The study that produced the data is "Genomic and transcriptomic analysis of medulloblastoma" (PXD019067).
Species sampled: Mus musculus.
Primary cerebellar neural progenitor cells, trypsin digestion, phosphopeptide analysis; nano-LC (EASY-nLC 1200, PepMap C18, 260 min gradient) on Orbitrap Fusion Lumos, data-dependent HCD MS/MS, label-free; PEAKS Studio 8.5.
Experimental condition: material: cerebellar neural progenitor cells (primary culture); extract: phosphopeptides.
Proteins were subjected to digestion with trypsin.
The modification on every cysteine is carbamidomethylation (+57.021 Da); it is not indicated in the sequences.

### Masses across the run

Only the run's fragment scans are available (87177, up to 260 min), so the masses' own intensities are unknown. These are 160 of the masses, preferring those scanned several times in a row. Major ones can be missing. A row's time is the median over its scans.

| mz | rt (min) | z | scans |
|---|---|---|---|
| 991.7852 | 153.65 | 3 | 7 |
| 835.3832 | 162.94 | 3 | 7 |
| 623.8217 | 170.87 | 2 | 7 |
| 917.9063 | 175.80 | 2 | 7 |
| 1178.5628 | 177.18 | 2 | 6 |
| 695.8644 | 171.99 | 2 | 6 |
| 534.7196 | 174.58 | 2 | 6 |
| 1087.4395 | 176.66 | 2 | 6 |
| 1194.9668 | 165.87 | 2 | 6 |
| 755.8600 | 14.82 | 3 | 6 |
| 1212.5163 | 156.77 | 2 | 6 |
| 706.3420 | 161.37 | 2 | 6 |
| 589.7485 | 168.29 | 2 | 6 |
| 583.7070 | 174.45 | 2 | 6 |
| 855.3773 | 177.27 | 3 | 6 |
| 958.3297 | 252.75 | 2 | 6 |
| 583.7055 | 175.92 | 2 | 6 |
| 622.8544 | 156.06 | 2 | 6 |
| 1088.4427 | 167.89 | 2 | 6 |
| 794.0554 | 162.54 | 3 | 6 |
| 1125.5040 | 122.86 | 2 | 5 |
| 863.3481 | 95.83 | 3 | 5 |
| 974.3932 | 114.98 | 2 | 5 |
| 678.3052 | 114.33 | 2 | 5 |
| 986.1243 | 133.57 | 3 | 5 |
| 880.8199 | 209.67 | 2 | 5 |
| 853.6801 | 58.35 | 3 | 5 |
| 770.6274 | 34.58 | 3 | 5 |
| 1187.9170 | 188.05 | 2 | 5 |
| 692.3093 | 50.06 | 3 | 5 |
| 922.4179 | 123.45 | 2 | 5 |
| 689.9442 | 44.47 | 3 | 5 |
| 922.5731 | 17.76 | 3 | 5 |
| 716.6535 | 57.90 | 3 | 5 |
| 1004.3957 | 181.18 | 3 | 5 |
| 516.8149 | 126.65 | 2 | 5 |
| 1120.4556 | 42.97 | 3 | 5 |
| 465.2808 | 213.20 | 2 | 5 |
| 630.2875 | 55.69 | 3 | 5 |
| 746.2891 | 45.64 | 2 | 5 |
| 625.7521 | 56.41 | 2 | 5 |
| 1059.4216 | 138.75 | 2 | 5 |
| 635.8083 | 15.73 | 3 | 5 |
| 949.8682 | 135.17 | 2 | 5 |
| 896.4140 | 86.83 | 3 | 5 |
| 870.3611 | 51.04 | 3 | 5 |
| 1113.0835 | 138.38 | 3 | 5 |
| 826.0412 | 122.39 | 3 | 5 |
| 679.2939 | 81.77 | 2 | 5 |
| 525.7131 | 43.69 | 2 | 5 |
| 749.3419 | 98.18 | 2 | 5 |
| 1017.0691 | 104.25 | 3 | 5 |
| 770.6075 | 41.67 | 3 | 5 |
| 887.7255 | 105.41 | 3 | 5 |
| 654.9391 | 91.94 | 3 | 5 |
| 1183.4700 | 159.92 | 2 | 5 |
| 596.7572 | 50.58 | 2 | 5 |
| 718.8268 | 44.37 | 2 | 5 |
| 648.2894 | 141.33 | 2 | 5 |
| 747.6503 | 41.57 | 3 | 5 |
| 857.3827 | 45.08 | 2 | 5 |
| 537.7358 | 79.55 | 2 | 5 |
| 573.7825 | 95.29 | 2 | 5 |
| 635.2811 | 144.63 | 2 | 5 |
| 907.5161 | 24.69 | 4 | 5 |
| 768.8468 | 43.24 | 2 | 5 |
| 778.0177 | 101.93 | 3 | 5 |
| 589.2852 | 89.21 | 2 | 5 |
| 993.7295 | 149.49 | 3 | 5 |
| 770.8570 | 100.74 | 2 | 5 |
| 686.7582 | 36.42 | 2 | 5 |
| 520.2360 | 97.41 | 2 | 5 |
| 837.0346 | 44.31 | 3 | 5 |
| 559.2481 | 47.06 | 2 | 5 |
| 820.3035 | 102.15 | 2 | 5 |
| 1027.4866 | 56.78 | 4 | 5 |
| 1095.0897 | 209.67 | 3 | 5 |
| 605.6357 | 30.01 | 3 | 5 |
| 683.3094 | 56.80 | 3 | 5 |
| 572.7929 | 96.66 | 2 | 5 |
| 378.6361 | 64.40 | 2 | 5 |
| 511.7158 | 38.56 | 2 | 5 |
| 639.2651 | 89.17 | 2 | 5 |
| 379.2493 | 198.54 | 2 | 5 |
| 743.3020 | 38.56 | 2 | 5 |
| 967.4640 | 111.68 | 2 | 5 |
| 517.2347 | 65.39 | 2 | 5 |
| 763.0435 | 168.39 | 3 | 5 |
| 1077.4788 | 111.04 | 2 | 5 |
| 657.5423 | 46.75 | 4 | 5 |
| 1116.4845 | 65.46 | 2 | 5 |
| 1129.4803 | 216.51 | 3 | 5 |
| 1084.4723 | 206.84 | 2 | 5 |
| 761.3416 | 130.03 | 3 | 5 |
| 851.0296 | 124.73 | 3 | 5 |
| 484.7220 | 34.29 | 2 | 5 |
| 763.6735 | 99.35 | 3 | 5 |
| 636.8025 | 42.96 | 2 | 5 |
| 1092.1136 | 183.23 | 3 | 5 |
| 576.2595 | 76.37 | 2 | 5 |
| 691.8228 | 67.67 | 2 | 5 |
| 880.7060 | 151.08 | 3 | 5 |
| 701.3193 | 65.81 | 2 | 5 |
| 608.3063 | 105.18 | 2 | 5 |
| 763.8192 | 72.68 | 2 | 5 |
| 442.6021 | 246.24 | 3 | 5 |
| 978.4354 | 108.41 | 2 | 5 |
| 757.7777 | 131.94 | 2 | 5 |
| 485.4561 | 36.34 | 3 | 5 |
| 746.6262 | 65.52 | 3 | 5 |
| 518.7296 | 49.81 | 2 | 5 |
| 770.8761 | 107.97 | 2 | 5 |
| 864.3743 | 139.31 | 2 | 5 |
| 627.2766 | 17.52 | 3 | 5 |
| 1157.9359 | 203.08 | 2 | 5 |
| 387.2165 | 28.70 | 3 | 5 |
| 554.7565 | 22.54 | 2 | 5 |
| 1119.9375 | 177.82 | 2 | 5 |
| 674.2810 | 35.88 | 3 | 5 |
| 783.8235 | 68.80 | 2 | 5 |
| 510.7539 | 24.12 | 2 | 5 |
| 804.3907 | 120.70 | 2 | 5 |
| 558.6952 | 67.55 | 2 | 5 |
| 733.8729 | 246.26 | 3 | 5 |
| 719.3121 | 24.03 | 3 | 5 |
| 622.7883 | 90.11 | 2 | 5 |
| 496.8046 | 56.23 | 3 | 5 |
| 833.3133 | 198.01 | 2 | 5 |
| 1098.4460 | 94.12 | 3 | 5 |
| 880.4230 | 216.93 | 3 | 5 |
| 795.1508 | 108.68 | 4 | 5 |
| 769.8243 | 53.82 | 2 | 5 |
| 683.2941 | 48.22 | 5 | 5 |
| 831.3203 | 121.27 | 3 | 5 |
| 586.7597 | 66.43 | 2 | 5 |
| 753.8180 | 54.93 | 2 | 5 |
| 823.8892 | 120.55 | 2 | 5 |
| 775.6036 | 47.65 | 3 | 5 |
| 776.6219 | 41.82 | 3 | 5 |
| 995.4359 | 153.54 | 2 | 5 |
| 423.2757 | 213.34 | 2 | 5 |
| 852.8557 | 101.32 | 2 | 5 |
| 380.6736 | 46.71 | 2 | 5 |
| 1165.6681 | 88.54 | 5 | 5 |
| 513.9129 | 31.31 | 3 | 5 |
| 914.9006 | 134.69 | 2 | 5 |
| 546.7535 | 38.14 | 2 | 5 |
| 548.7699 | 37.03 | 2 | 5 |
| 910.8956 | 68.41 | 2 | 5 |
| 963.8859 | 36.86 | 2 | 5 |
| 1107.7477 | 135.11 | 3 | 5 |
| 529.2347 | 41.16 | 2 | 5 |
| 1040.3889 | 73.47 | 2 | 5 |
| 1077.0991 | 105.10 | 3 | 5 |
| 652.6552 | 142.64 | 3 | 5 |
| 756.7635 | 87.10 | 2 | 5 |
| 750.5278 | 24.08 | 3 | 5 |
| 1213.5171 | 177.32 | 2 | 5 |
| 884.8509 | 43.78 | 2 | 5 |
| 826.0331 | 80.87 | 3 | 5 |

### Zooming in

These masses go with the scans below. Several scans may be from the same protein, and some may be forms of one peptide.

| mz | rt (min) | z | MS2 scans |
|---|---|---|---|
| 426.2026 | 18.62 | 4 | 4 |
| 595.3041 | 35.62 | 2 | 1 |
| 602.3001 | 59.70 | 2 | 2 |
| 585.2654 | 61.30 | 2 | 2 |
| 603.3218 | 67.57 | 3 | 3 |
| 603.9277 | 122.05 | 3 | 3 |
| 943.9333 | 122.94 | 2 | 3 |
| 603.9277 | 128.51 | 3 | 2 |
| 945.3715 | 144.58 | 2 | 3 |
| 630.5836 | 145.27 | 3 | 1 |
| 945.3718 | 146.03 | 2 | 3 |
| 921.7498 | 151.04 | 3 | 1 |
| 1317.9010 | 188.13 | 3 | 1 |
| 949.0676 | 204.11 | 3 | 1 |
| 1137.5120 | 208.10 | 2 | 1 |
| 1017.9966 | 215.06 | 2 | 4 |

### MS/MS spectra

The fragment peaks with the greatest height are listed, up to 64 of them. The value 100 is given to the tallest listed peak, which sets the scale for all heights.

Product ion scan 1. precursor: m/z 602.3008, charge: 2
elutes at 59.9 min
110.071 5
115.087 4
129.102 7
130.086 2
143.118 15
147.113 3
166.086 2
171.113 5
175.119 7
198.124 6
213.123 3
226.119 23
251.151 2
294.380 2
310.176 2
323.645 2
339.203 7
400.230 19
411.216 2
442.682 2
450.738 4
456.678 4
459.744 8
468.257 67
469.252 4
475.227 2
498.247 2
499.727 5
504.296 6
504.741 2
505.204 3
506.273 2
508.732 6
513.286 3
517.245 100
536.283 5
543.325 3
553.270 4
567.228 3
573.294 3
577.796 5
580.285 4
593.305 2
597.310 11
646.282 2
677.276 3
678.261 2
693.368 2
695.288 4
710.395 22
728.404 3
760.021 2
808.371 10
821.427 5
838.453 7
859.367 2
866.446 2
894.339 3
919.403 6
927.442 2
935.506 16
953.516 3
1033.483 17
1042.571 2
Interpreted peaks: y8^2+ at 517.245, y8-H3PO4^2+ at 468.257, PQ internal at 226.119, y6-H3PO4 at 710.395, y3 at 400.230, y8 at 1033.483, y8-H3PO4 at 935.506, a2 at 143.118, y5-H3PO4 at 597.310, y6 at 808.371, y1 at 175.119, y7-H3PO4 at 838.453, PQL internal at 339.203, y8-NH3^2+ at 508.732, PQ-CO internal at 198.124, y7-NH3 at 919.403, b2 at 171.113, y4-H3PO4 at 469.252, y5 at 695.288, y4 at 567.228, y5-H2O at 677.276, y5-NH3 at 678.261
Peptide call: AVPQLQS[+79.9663]PQR, probability 99%

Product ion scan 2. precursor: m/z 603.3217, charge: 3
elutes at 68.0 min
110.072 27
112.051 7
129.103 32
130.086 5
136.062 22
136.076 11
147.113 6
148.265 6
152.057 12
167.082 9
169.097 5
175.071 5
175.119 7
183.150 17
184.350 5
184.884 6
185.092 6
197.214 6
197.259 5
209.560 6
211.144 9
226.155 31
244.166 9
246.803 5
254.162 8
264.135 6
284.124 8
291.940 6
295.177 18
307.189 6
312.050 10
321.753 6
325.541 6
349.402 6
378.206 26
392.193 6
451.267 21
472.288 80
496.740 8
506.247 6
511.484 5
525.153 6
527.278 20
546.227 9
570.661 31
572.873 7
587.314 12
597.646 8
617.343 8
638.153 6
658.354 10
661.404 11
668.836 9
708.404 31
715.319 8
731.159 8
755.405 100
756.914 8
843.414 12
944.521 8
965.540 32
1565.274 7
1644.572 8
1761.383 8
Interpreted peaks: y7 at 755.405, y4 at 472.288, y9 at 965.540, b2 at 226.155, y13^2+ at 708.404, p-H3PO4^3+ at 570.661, y7^2+ at 378.206, PPQK internal at 451.267, b9^2+ at 527.278, b3-H3PO4 at 295.177, PL-CO internal at 183.150, b7 at 843.414, y5 at 587.314, PPQKPL internal at 661.404, y6 at 658.354, PL internal at 211.144, b12^2+ at 668.836, b6-H3PO4 at 617.343, p-NH3^3+ at 597.646, PAD internal at 284.124, b6 at 715.319, y1 at 175.119, PA internal at 169.097
Peptide call: KPS[+79.9663]PPQKPLPADPLSR, probability 99%

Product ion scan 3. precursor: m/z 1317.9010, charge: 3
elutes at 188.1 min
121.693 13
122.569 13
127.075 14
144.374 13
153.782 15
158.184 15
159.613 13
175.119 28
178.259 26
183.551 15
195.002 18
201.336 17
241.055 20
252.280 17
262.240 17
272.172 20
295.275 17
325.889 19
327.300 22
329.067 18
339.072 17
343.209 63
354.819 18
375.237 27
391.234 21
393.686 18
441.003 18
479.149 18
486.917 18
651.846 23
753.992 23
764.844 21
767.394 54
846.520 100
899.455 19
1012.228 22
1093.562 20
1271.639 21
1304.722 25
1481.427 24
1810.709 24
Interpreted peaks: y8 at 846.520, y3 at 343.209, b8 at 767.394, y1 at 175.119, y7^2+ at 375.237, PPPV internal at 391.234, y2 at 272.172
Peptide call: TASEPPLAPPVS[+79.9663]EEEDEEEEEEEDDNEPPPVIAPR, probability 60%

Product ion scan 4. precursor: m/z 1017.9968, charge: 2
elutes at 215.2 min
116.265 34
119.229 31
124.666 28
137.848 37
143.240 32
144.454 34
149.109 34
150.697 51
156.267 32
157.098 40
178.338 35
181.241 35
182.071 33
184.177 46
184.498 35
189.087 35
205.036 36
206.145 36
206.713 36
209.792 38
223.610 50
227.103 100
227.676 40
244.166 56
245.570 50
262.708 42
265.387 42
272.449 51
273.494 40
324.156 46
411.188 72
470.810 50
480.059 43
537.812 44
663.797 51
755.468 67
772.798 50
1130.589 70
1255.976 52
Interpreted peaks: b4 at 411.188, y10 at 1130.589, y7 at 755.468, y2 at 244.166, a2 at 157.098
Peptide call: SPPEIT[+79.9663]VTPPT[+79.9663]PTLLSPK, probability 10%; else S[+79.9663]PPEITVTPPTPTLLS[+79.9663]PK, probability 10%; else SPPEIT[+79.9663]VTPPTPTLLS[+79.9663]PK, probability 10%; else S[+79.9663]PPEITVTPPT[+79.9663]PTLLSPK, probability 10%
Positional isomers that this scan does not fully resolve.

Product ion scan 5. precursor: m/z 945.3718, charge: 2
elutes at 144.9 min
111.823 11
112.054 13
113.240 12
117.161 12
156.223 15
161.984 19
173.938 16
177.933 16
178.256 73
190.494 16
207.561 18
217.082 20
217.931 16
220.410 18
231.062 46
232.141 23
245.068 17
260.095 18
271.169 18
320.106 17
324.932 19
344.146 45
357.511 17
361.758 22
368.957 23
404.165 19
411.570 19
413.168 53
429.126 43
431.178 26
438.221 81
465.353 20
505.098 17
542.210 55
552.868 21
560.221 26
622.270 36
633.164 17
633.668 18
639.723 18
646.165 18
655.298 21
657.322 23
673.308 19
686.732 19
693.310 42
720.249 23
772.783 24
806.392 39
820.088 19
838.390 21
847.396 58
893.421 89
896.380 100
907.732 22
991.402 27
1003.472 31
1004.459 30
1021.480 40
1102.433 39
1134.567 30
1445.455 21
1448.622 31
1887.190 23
Interpreted peaks: p-H3PO4^2+ at 896.380, y4-H3PO4 at 438.221, b5-H2O at 542.210, b4-H2O at 413.168, b2 at 231.062, b3 at 344.146, y13-H3PO4 at 1448.622, y9-H3PO4 at 991.402, b5 at 560.221, b4 at 431.178, y2 at 232.141, y6-H3PO4 at 720.249, b6-H2O at 655.298, b6 at 673.308
Peptide call: DDISEIQSLAS[+79.9663]DHS[+79.9663]GR, probability 85%; else DDISEIQS[+79.9663]LASDHS[+79.9663]GR, probability 15%
Positional isomers that this scan does not fully resolve.

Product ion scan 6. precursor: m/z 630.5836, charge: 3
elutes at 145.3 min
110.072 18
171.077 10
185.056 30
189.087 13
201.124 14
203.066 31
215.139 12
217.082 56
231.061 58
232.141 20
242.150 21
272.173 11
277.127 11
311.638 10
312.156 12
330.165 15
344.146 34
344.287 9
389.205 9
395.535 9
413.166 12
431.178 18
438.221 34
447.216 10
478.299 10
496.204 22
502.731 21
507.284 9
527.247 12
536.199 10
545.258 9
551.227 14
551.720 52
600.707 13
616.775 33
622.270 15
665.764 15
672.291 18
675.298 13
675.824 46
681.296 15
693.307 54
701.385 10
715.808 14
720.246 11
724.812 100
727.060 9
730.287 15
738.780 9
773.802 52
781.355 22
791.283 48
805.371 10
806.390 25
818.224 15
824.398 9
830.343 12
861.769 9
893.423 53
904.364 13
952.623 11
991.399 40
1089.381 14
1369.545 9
The same neutral mass as scan 5, at another charge and at about the same time. Shared peaks include scan 5's b2, b3, b4 and y2.
Interpreted peaks: y13-H3PO4^2+ at 724.812, b2 at 231.061, SE internal at 217.082, y13^2+ at 773.802, y7-H3PO4 at 791.283, y9-H3PO4 at 991.399, y4-H3PO4 at 438.221, b3 at 344.146, y11-H3PO4^2+ at 616.775, a2 at 203.066, y14-H3PO4^2+ at 781.355, y9-H3PO4^2+ at 496.204, IQ internal at 242.150, y2 at 232.141, b4 at 431.178, immonium H at 110.072, y11^2+ at 665.764, ISE internal at 330.165, y12^2+ at 730.287, y6 at 818.224, y12-H3PO4^2+ at 681.296, IS internal at 201.124, y9 at 1089.381, y10-NH3^2+ at 600.707, SE-CO internal at 189.087, y8-H3PO4 at 904.364, b4-H2O at 413.166, y14^2+ at 830.343, ISE-H2O internal at 312.156, y5-H3PO4^2+ at 277.127, y6-H3PO4 at 720.246, y4 at 536.199
Peptide call: DDISEIQSLAS[+79.9663]DHS[+79.9663]GR, probability 99%

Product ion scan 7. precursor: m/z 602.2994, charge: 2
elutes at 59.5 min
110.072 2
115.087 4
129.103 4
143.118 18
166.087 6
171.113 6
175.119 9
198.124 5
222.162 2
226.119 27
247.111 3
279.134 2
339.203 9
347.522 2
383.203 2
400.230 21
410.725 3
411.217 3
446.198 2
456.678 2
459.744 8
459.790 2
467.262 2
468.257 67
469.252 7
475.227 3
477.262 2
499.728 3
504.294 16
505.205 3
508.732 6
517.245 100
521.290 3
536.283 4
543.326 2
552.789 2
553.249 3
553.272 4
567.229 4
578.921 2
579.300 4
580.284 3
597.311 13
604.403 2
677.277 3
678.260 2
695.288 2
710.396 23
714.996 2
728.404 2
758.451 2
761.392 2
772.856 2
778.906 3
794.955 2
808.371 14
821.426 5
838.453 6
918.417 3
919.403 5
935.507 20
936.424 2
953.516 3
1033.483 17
Same precursor as scan 1 and at about the same time. Shared peaks include that scan's b2, y1, y3, y4, y5, y6, y8 and y8^2+.
Interpreted peaks: y8^2+ at 517.245, y8-H3PO4^2+ at 468.257, PQ internal at 226.119, y6-H3PO4 at 710.396, y3 at 400.230, y8-H3PO4 at 935.507, a2 at 143.118, y8 at 1033.483, y6 at 808.371, y5-H3PO4 at 597.311, PQL internal at 339.203, y1 at 175.119, y4-H3PO4 at 469.252, y8-NH3^2+ at 508.732, b2 at 171.113, y7-H3PO4 at 838.453, y7-NH3 at 919.403, PQ-CO internal at 198.124, y4 at 567.229, y5-H2O at 677.277, y7-H2O at 918.417, y5 at 695.288, PQLQ internal at 467.262, y5-NH3 at 678.260, y7 at 936.424, y3-NH3 at 383.203
Peptide call: AVPQLQS[+79.9663]PQR, probability 99%

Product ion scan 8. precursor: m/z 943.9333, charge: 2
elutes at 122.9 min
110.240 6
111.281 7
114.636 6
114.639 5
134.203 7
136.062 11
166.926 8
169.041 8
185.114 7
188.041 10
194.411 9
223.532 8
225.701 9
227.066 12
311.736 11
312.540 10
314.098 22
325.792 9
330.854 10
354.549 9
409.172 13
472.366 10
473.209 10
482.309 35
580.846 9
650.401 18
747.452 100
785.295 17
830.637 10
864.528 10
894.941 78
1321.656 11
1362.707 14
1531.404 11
Interpreted peaks: y7 at 747.452, p-H3PO4^2+ at 894.941, y4 at 482.309, b3-H3PO4 at 314.098, y6 at 650.401, b7-H3PO4 at 785.295, y12 at 1362.707, b2-H3PO4 at 227.066
Peptide call: [+42.0106]-S[+79.9663]DSLDNEEKPPAPPLR, probability 75%; else [+42.0106]-SDS[+79.9663]LDNEEKPPAPPLR, probability 15%
Positional isomers that this scan does not fully resolve.

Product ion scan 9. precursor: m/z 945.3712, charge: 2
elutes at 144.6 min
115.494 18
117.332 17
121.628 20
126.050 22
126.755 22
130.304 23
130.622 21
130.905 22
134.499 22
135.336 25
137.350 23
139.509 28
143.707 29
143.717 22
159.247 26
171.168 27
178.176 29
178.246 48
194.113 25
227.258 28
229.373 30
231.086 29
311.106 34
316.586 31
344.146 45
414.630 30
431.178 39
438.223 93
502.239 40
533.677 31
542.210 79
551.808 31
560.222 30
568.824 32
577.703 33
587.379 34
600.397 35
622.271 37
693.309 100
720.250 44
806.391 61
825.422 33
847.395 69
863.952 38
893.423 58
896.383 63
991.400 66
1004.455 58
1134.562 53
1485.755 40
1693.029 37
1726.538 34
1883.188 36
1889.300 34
The same precursor as scan 5 and at about the same time. Shared peaks include that scan's b3, b4 and b5.
Interpreted peaks: y4-H3PO4 at 438.223, b5-H2O at 542.210, y9-H3PO4 at 991.400, p-H3PO4^2+ at 896.383, b3 at 344.146, y6-H3PO4 at 720.250, b4 at 431.178, b5 at 560.222
Peptide call: DDISEIQSLAS[+79.9663]DHS[+79.9663]GR, probability 85%; else DDISEIQS[+79.9663]LASDHS[+79.9663]GR, probability 5%
Positional isomers that this scan does not fully resolve.

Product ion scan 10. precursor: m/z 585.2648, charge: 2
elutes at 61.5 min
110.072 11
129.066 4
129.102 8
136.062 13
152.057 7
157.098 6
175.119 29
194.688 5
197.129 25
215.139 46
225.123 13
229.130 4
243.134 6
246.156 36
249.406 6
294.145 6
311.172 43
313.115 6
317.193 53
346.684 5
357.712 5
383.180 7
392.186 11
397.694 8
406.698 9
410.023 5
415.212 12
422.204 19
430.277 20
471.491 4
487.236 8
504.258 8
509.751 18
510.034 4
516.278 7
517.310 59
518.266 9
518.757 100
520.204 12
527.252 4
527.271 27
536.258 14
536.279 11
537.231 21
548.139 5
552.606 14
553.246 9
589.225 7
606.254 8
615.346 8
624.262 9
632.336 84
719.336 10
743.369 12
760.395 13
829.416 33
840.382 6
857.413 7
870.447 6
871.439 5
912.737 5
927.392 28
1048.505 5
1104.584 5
Interpreted peaks: y6 at 632.336, y5 at 517.310, y3 at 317.193, a2 at 215.139, y2 at 246.156, y8-H3PO4 at 829.416, y1 at 175.119, y8 at 927.392, y4 at 430.277, y7 at 760.395, b2-H2O at 225.123, y7-NH3 at 743.369, y8-H3PO4^2+ at 415.212, p-H3PO4^2+ at 536.279, b2 at 243.134, y2-NH3 at 229.130
Peptide call: EIS[+79.9663]QDSLAAR, probability 99%

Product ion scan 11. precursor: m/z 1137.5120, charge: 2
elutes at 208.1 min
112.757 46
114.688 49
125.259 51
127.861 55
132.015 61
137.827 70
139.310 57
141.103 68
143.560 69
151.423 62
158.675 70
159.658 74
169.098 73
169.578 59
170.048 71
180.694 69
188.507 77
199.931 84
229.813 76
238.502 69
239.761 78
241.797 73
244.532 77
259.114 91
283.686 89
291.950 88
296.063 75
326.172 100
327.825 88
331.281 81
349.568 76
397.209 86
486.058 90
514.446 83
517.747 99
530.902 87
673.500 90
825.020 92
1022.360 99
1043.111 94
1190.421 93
Interpreted peaks: none
Peptide call: unknown

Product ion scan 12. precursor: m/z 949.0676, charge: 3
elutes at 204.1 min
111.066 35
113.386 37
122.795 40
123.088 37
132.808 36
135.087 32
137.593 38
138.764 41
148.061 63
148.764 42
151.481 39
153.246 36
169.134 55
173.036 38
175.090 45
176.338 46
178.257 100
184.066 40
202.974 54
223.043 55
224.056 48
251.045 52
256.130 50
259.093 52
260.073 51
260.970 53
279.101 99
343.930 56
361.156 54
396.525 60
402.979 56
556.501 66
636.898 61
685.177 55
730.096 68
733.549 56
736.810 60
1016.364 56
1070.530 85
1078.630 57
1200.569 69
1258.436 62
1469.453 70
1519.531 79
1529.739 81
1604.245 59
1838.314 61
Interpreted peaks: y2 at 279.101, b9 at 1070.530, y1 at 148.061, b3 at 361.156
Peptide call: SCLLDREPVEELSDS[+79.9663]AGEEVAEAME, probability 30%; else SCLLDREPVEELS[+79.9663]DSAGEEVAEAME, probability 25%
Positional isomers that this scan does not fully resolve.

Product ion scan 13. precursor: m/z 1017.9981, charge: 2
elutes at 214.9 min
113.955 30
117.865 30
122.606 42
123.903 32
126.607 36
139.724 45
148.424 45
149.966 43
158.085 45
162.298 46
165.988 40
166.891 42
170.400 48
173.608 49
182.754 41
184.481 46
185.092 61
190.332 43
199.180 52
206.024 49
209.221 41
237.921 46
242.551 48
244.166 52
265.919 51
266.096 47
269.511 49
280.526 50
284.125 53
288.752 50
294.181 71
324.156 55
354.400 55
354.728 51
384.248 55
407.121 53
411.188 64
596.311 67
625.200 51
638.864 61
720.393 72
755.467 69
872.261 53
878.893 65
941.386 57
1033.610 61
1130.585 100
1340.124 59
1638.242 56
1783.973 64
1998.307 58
Interpreted peaks: y10 at 1130.585, y7 at 755.467, b4 at 411.188, b2 at 185.092, y2 at 244.166
Peptide call: SPPEIT[+79.9663]VTPPT[+79.9663]PTLLSPK, probability 30%; else SPPEIT[+79.9663]VTPPTPTLLS[+79.9663]PK, probability 25%; else SPPEITVT[+79.9663]PPT[+79.9663]PTLLSPK, probability 15%; else SPPEITVT[+79.9663]PPTPTLLS[+79.9663]PK, probability 10%
Positional isomers that this scan does not fully resolve.

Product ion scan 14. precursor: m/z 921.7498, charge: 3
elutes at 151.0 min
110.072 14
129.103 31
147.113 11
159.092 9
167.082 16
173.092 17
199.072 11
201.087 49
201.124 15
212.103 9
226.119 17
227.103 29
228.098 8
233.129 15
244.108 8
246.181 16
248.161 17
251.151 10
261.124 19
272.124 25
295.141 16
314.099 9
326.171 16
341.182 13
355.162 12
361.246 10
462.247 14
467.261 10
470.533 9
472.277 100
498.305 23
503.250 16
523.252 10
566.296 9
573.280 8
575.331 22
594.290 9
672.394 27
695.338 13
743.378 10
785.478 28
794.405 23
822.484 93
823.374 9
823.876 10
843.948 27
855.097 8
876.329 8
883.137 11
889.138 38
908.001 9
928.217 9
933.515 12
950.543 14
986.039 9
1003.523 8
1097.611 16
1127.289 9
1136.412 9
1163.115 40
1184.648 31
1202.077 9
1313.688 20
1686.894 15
Interpreted peaks: y4 at 472.277, b2 at 201.087, y1-H2O at 129.103, y7 at 785.478, y6 at 672.394, b3 at 272.124, a2 at 173.092, y2 at 246.181, VPE internal at 326.171, immonium H at 110.072, y1 at 147.113
Peptide call: AEALS[+79.9663]SLHGDDQDSEDEVLTVPEVK, probability 35%; else AEALSS[+79.9663]LHGDDQDSEDEVLTVPEVK, probability 35%; else AEALSSLHGDDQDS[+79.9663]EDEVLTVPEVK, probability 20%
Positional isomers that this scan does not fully resolve.

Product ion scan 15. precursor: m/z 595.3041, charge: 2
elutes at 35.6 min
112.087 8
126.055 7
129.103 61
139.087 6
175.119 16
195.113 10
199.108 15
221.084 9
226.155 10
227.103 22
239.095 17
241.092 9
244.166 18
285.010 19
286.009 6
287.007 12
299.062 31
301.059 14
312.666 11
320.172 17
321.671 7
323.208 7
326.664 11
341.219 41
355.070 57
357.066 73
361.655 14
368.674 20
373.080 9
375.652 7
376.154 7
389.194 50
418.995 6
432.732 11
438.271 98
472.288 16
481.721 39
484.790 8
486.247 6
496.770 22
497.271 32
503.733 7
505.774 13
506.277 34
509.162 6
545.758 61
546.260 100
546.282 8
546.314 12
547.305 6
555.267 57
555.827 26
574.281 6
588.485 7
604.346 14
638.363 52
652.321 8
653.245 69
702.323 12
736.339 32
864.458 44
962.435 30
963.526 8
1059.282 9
Interpreted peaks: y6-H3PO4 at 638.363, y8-H3PO4 at 864.458, y8^2+ at 481.721, y6 at 736.339, y8 at 962.435, y6^2+ at 368.674, y4 at 472.288, y1 at 175.119, p-H3PO4^2+ at 546.314, y8-H3PO4^2+ at 432.732, immonium R-NH3 at 112.087, y9-H3PO4 at 963.526
Peptide call: KVPEPS[+79.9663]PVTR, probability 99%

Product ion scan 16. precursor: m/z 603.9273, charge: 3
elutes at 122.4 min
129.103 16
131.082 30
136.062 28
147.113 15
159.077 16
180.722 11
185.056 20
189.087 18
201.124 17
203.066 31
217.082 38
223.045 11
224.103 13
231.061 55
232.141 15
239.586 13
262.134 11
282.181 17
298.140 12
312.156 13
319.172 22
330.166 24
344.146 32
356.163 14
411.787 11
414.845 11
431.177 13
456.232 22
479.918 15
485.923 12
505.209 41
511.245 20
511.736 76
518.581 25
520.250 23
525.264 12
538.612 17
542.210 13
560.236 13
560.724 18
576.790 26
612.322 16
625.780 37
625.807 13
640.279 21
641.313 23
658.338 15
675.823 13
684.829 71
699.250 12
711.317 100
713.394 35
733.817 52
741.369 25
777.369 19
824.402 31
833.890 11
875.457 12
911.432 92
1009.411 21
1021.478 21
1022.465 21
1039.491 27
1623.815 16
Against scan 6, this peptide measures about 79.97 Da lighter. The peaks in common include that scan's b2, b3, b4 and y2. Shifted by that mass, divided by the ion's charge: that scan's y4 to 456.232, y9 to 1009.411, y11^2+ to 625.780, y13^2+ to 733.817.
Interpreted peaks: y7-H3PO4 at 711.317, y9-H3PO4 at 911.432, y13-H3PO4^2+ at 684.829, b2 at 231.061, y13^2+ at 733.817, y9^2+ at 505.209, SE internal at 217.082, y11^2+ at 625.780, b3 at 344.146, a2 at 203.066, y8-H3PO4 at 824.402, y10-H3PO4 at 1039.491, y11-H3PO4^2+ at 576.790, y14-H3PO4^2+ at 741.369, ISE internal at 330.166, y12-H3PO4^2+ at 641.313, y10-H3PO4^2+ at 520.250, y4 at 456.232, y3 at 319.172, y9 at 1009.411, y6-H3PO4 at 640.279, SE-CO internal at 189.087, y10-NH3^2+ at 560.724, IS internal at 201.124, y2 at 232.141, y7-H3PO4^2+ at 356.163, y10-H2O^2+ at 560.236, ISE-H2O internal at 312.156, b4 at 431.177, b5-H2O at 542.210
Peptide call: DDISEIQSLAS[+79.9663]DHSGR, probability 99%

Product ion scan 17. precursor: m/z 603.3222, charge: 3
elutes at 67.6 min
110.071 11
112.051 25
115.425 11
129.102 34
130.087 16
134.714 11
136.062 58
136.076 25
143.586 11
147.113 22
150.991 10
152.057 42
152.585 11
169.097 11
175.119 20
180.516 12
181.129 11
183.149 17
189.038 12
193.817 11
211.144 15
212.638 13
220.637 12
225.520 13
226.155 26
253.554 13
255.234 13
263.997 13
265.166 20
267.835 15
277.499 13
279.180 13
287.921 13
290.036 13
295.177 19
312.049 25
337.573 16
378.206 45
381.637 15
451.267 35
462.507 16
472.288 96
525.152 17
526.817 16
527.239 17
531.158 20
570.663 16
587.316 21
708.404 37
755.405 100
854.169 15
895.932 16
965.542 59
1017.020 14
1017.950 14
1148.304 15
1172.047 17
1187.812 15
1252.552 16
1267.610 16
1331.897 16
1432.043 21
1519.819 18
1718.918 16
Same precursor as scan 2 and at about the same time. The peaks in common include that scan's b2, y1, y4, y5, y7, y7^2+, y9 and y13^2+.
Interpreted peaks: y7 at 755.405, y4 at 472.288, y9 at 965.542, y7^2+ at 378.206, y13^2+ at 708.404, PPQK internal at 451.267, b2 at 226.155, y5 at 587.316, y1 at 175.119, b3-H3PO4 at 295.177, b10-H3PO4^2+ at 526.817, p-H3PO4^3+ at 570.663
Peptide call: KPS[+79.9663]PPQKPLPADPLSR, probability 99%

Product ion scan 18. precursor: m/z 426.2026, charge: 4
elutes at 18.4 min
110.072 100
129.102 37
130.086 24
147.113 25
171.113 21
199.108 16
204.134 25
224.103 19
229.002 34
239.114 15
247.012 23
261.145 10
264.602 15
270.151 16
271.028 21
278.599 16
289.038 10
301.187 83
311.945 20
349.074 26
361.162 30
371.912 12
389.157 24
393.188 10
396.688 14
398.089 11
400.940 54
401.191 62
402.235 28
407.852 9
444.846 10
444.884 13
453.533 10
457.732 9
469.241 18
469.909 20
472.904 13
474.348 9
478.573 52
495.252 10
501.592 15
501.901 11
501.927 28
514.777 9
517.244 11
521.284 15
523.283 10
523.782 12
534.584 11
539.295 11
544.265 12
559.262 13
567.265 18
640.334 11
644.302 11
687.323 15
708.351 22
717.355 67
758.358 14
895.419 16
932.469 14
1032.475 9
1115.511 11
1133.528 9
Interpreted peaks: immonium H at 110.072, y3 at 301.187, y15^4+ isotope at 401.191, y15^4+ at 400.940, y1-H2O at 129.102, y4 at 402.235, y2 at 204.134, y1 at 147.113, y1-NH3 at 130.086, a2 at 171.113, y5^2+ at 270.151, b2 at 199.108, y5-H2O at 521.284, y9 at 932.469, b6-H3PO4 at 559.262, y10^2+ isotope at 523.782, y14^3+ at 501.901, y5 at 539.295, y12^2+ at 640.334, y10^2+ at 523.283, HTPG internal at 393.188, y5-H2O^2+ at 261.145, y9-H2O^2+ at 457.732
Peptide call: TPS[+79.9663]GPHLGQAHHTPGK, probability 75%; else T[+79.9663]PSGPHLGQAHHTPGK, probability 25%
Positional isomers that this scan does not fully resolve.

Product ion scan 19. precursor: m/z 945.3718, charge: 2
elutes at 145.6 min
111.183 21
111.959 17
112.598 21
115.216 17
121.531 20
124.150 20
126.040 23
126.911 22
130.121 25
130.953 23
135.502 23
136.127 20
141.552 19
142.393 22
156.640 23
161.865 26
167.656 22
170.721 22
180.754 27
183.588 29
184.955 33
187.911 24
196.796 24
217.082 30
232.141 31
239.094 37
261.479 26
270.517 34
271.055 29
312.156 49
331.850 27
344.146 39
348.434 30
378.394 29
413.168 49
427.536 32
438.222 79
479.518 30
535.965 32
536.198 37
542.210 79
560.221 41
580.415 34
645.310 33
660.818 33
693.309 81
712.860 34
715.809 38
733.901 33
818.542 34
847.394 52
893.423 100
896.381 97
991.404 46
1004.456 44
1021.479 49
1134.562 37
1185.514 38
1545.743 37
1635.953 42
The same precursor as scan 5. The peaks in common include that scan's b3, b5 and y2.
Interpreted peaks: p-H3PO4^2+ at 896.381, y4-H3PO4 at 438.222, b5-H2O at 542.210, b4-H2O at 413.168, y9-H3PO4 at 991.404, b5 at 560.221, b3 at 344.146, y4 at 536.198, y2 at 232.141
Peptide call: DDISEIQSLAS[+79.9663]DHS[+79.9663]GR, probability 65%; else DDISEIQS[+79.9663]LASDHS[+79.9663]GR, probability 25%
Positional isomers that this scan does not fully resolve.

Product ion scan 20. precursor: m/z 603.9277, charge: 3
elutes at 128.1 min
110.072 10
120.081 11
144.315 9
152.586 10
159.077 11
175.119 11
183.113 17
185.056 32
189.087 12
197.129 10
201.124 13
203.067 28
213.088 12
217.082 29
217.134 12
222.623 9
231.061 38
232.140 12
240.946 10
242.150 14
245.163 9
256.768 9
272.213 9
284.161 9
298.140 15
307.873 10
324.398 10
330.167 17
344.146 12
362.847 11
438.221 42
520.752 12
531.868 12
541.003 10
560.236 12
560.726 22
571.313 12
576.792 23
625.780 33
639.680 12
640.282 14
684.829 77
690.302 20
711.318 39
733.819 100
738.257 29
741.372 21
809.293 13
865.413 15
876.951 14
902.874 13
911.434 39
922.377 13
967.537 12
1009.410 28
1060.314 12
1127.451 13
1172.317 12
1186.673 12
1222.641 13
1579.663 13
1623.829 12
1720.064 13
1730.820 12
The same precursor as scan 16, but 6 min later. A modification may sit on another residue here, which would move the fragments between the two sites. The peaks in common include scan 16's b2, b3, y2, y9, y11^2+ and y13^2+.
Interpreted peaks: y13^2+ at 733.819, y13-H3PO4^2+ at 684.829, y4-H3PO4 at 438.221, y7-H3PO4 at 711.318, y9-H3PO4 at 911.434, b2 at 231.061, y11^2+ at 625.780, SE internal at 217.082, y6 at 738.257, y9 at 1009.410, a2 at 203.067, y11-H3PO4^2+ at 576.792, y10-NH3^2+ at 560.726, y14-H3PO4^2+ at 741.372, y12^2+ at 690.302, ISE internal at 330.167, IS-H2O internal at 183.113, IQ internal at 242.150, y6-H3PO4 at 640.282, IS internal at 201.124, y8 at 922.377, y7 at 809.293, SE-CO internal at 189.087, b3 at 344.146, y10-H2O^2+ at 560.236, y2 at 232.140, y1 at 175.119, AS internal at 159.077, immonium H at 110.072
Peptide call: DDISEIQSLASDHS[+79.9663]GR, probability 95%

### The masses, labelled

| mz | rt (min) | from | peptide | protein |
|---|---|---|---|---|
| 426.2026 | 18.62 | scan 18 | TPS[+79.9663]GPHLGQAHHTPGK (site uncertain) | Adam12 |
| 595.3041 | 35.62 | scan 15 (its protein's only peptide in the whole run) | KVPEPS[+79.9663]PVTR | Kif21a (rests on one peptide) |
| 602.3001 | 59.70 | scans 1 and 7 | AVPQLQS[+79.9663]PQR | Adam12 |
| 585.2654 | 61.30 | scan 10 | EIS[+79.9663]QDSLAAR | Tjp1 |
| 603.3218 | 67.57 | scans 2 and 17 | KPS[+79.9663]PPQKPLPADPLSR | Adam12 |
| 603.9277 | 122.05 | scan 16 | DDISEIQSLAS[+79.9663]DHSGR | Tjp1 |
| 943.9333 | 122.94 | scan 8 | [+42.0106]-S[+79.9663]DSLDNEEKPPAPPLR (site uncertain) | Pak3 |
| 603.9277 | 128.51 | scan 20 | DDISEIQSLASDHS[+79.9663]GR | Tjp1 |
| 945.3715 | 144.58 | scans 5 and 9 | DDISEIQSLAS[+79.9663]DHS[+79.9663]GR (site uncertain) | Tjp1 |
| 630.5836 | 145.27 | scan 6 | DDISEIQSLAS[+79.9663]DHS[+79.9663]GR | Tjp1 |
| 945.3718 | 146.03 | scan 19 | DDISEIQSLAS[+79.9663]DHS[+79.9663]GR (site uncertain) | Tjp1 |
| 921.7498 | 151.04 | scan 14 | AEALS[+79.9663]SLHGDDQDSEDEVLTVPEVK (site uncertain) | Igf2r |
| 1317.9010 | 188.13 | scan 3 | TASEPPLAPPVS[+79.9663]EEEDEEEEEEEDDNEPPPVIAPR (uncertain) | Pak3, if the peptide is right |
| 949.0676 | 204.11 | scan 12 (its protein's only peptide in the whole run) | SCLLDREPVEELSDS[+79.9663]AGEEVAEAME (only a guess) | Pop5, if the peptide is right (rests on one peptide) |
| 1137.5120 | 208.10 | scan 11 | unlabelled | - |
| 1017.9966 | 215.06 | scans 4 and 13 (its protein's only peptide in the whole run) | SPPEIT[+79.9663]VTPPT[+79.9663]PTLLSPK (only a guess) | Cabin1, if the peptide is right (rests on one peptide) |

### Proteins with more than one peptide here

- Scans 1, 2, 7, 17 and 18: 3 peptides of Disintegrin and metalloproteinase domain-containing protein 12 (Adam12, Q61824). These scans cover residues 755-770, 804-813 and 846-861 of its 903 residues.
- Scans 5, 6, 9, 10, 16, 19 and 20: 2 peptides of Tight junction protein 1 (Tjp1, P39447). These scans cover residues 210-219 and 287-302 of its 1745 residues.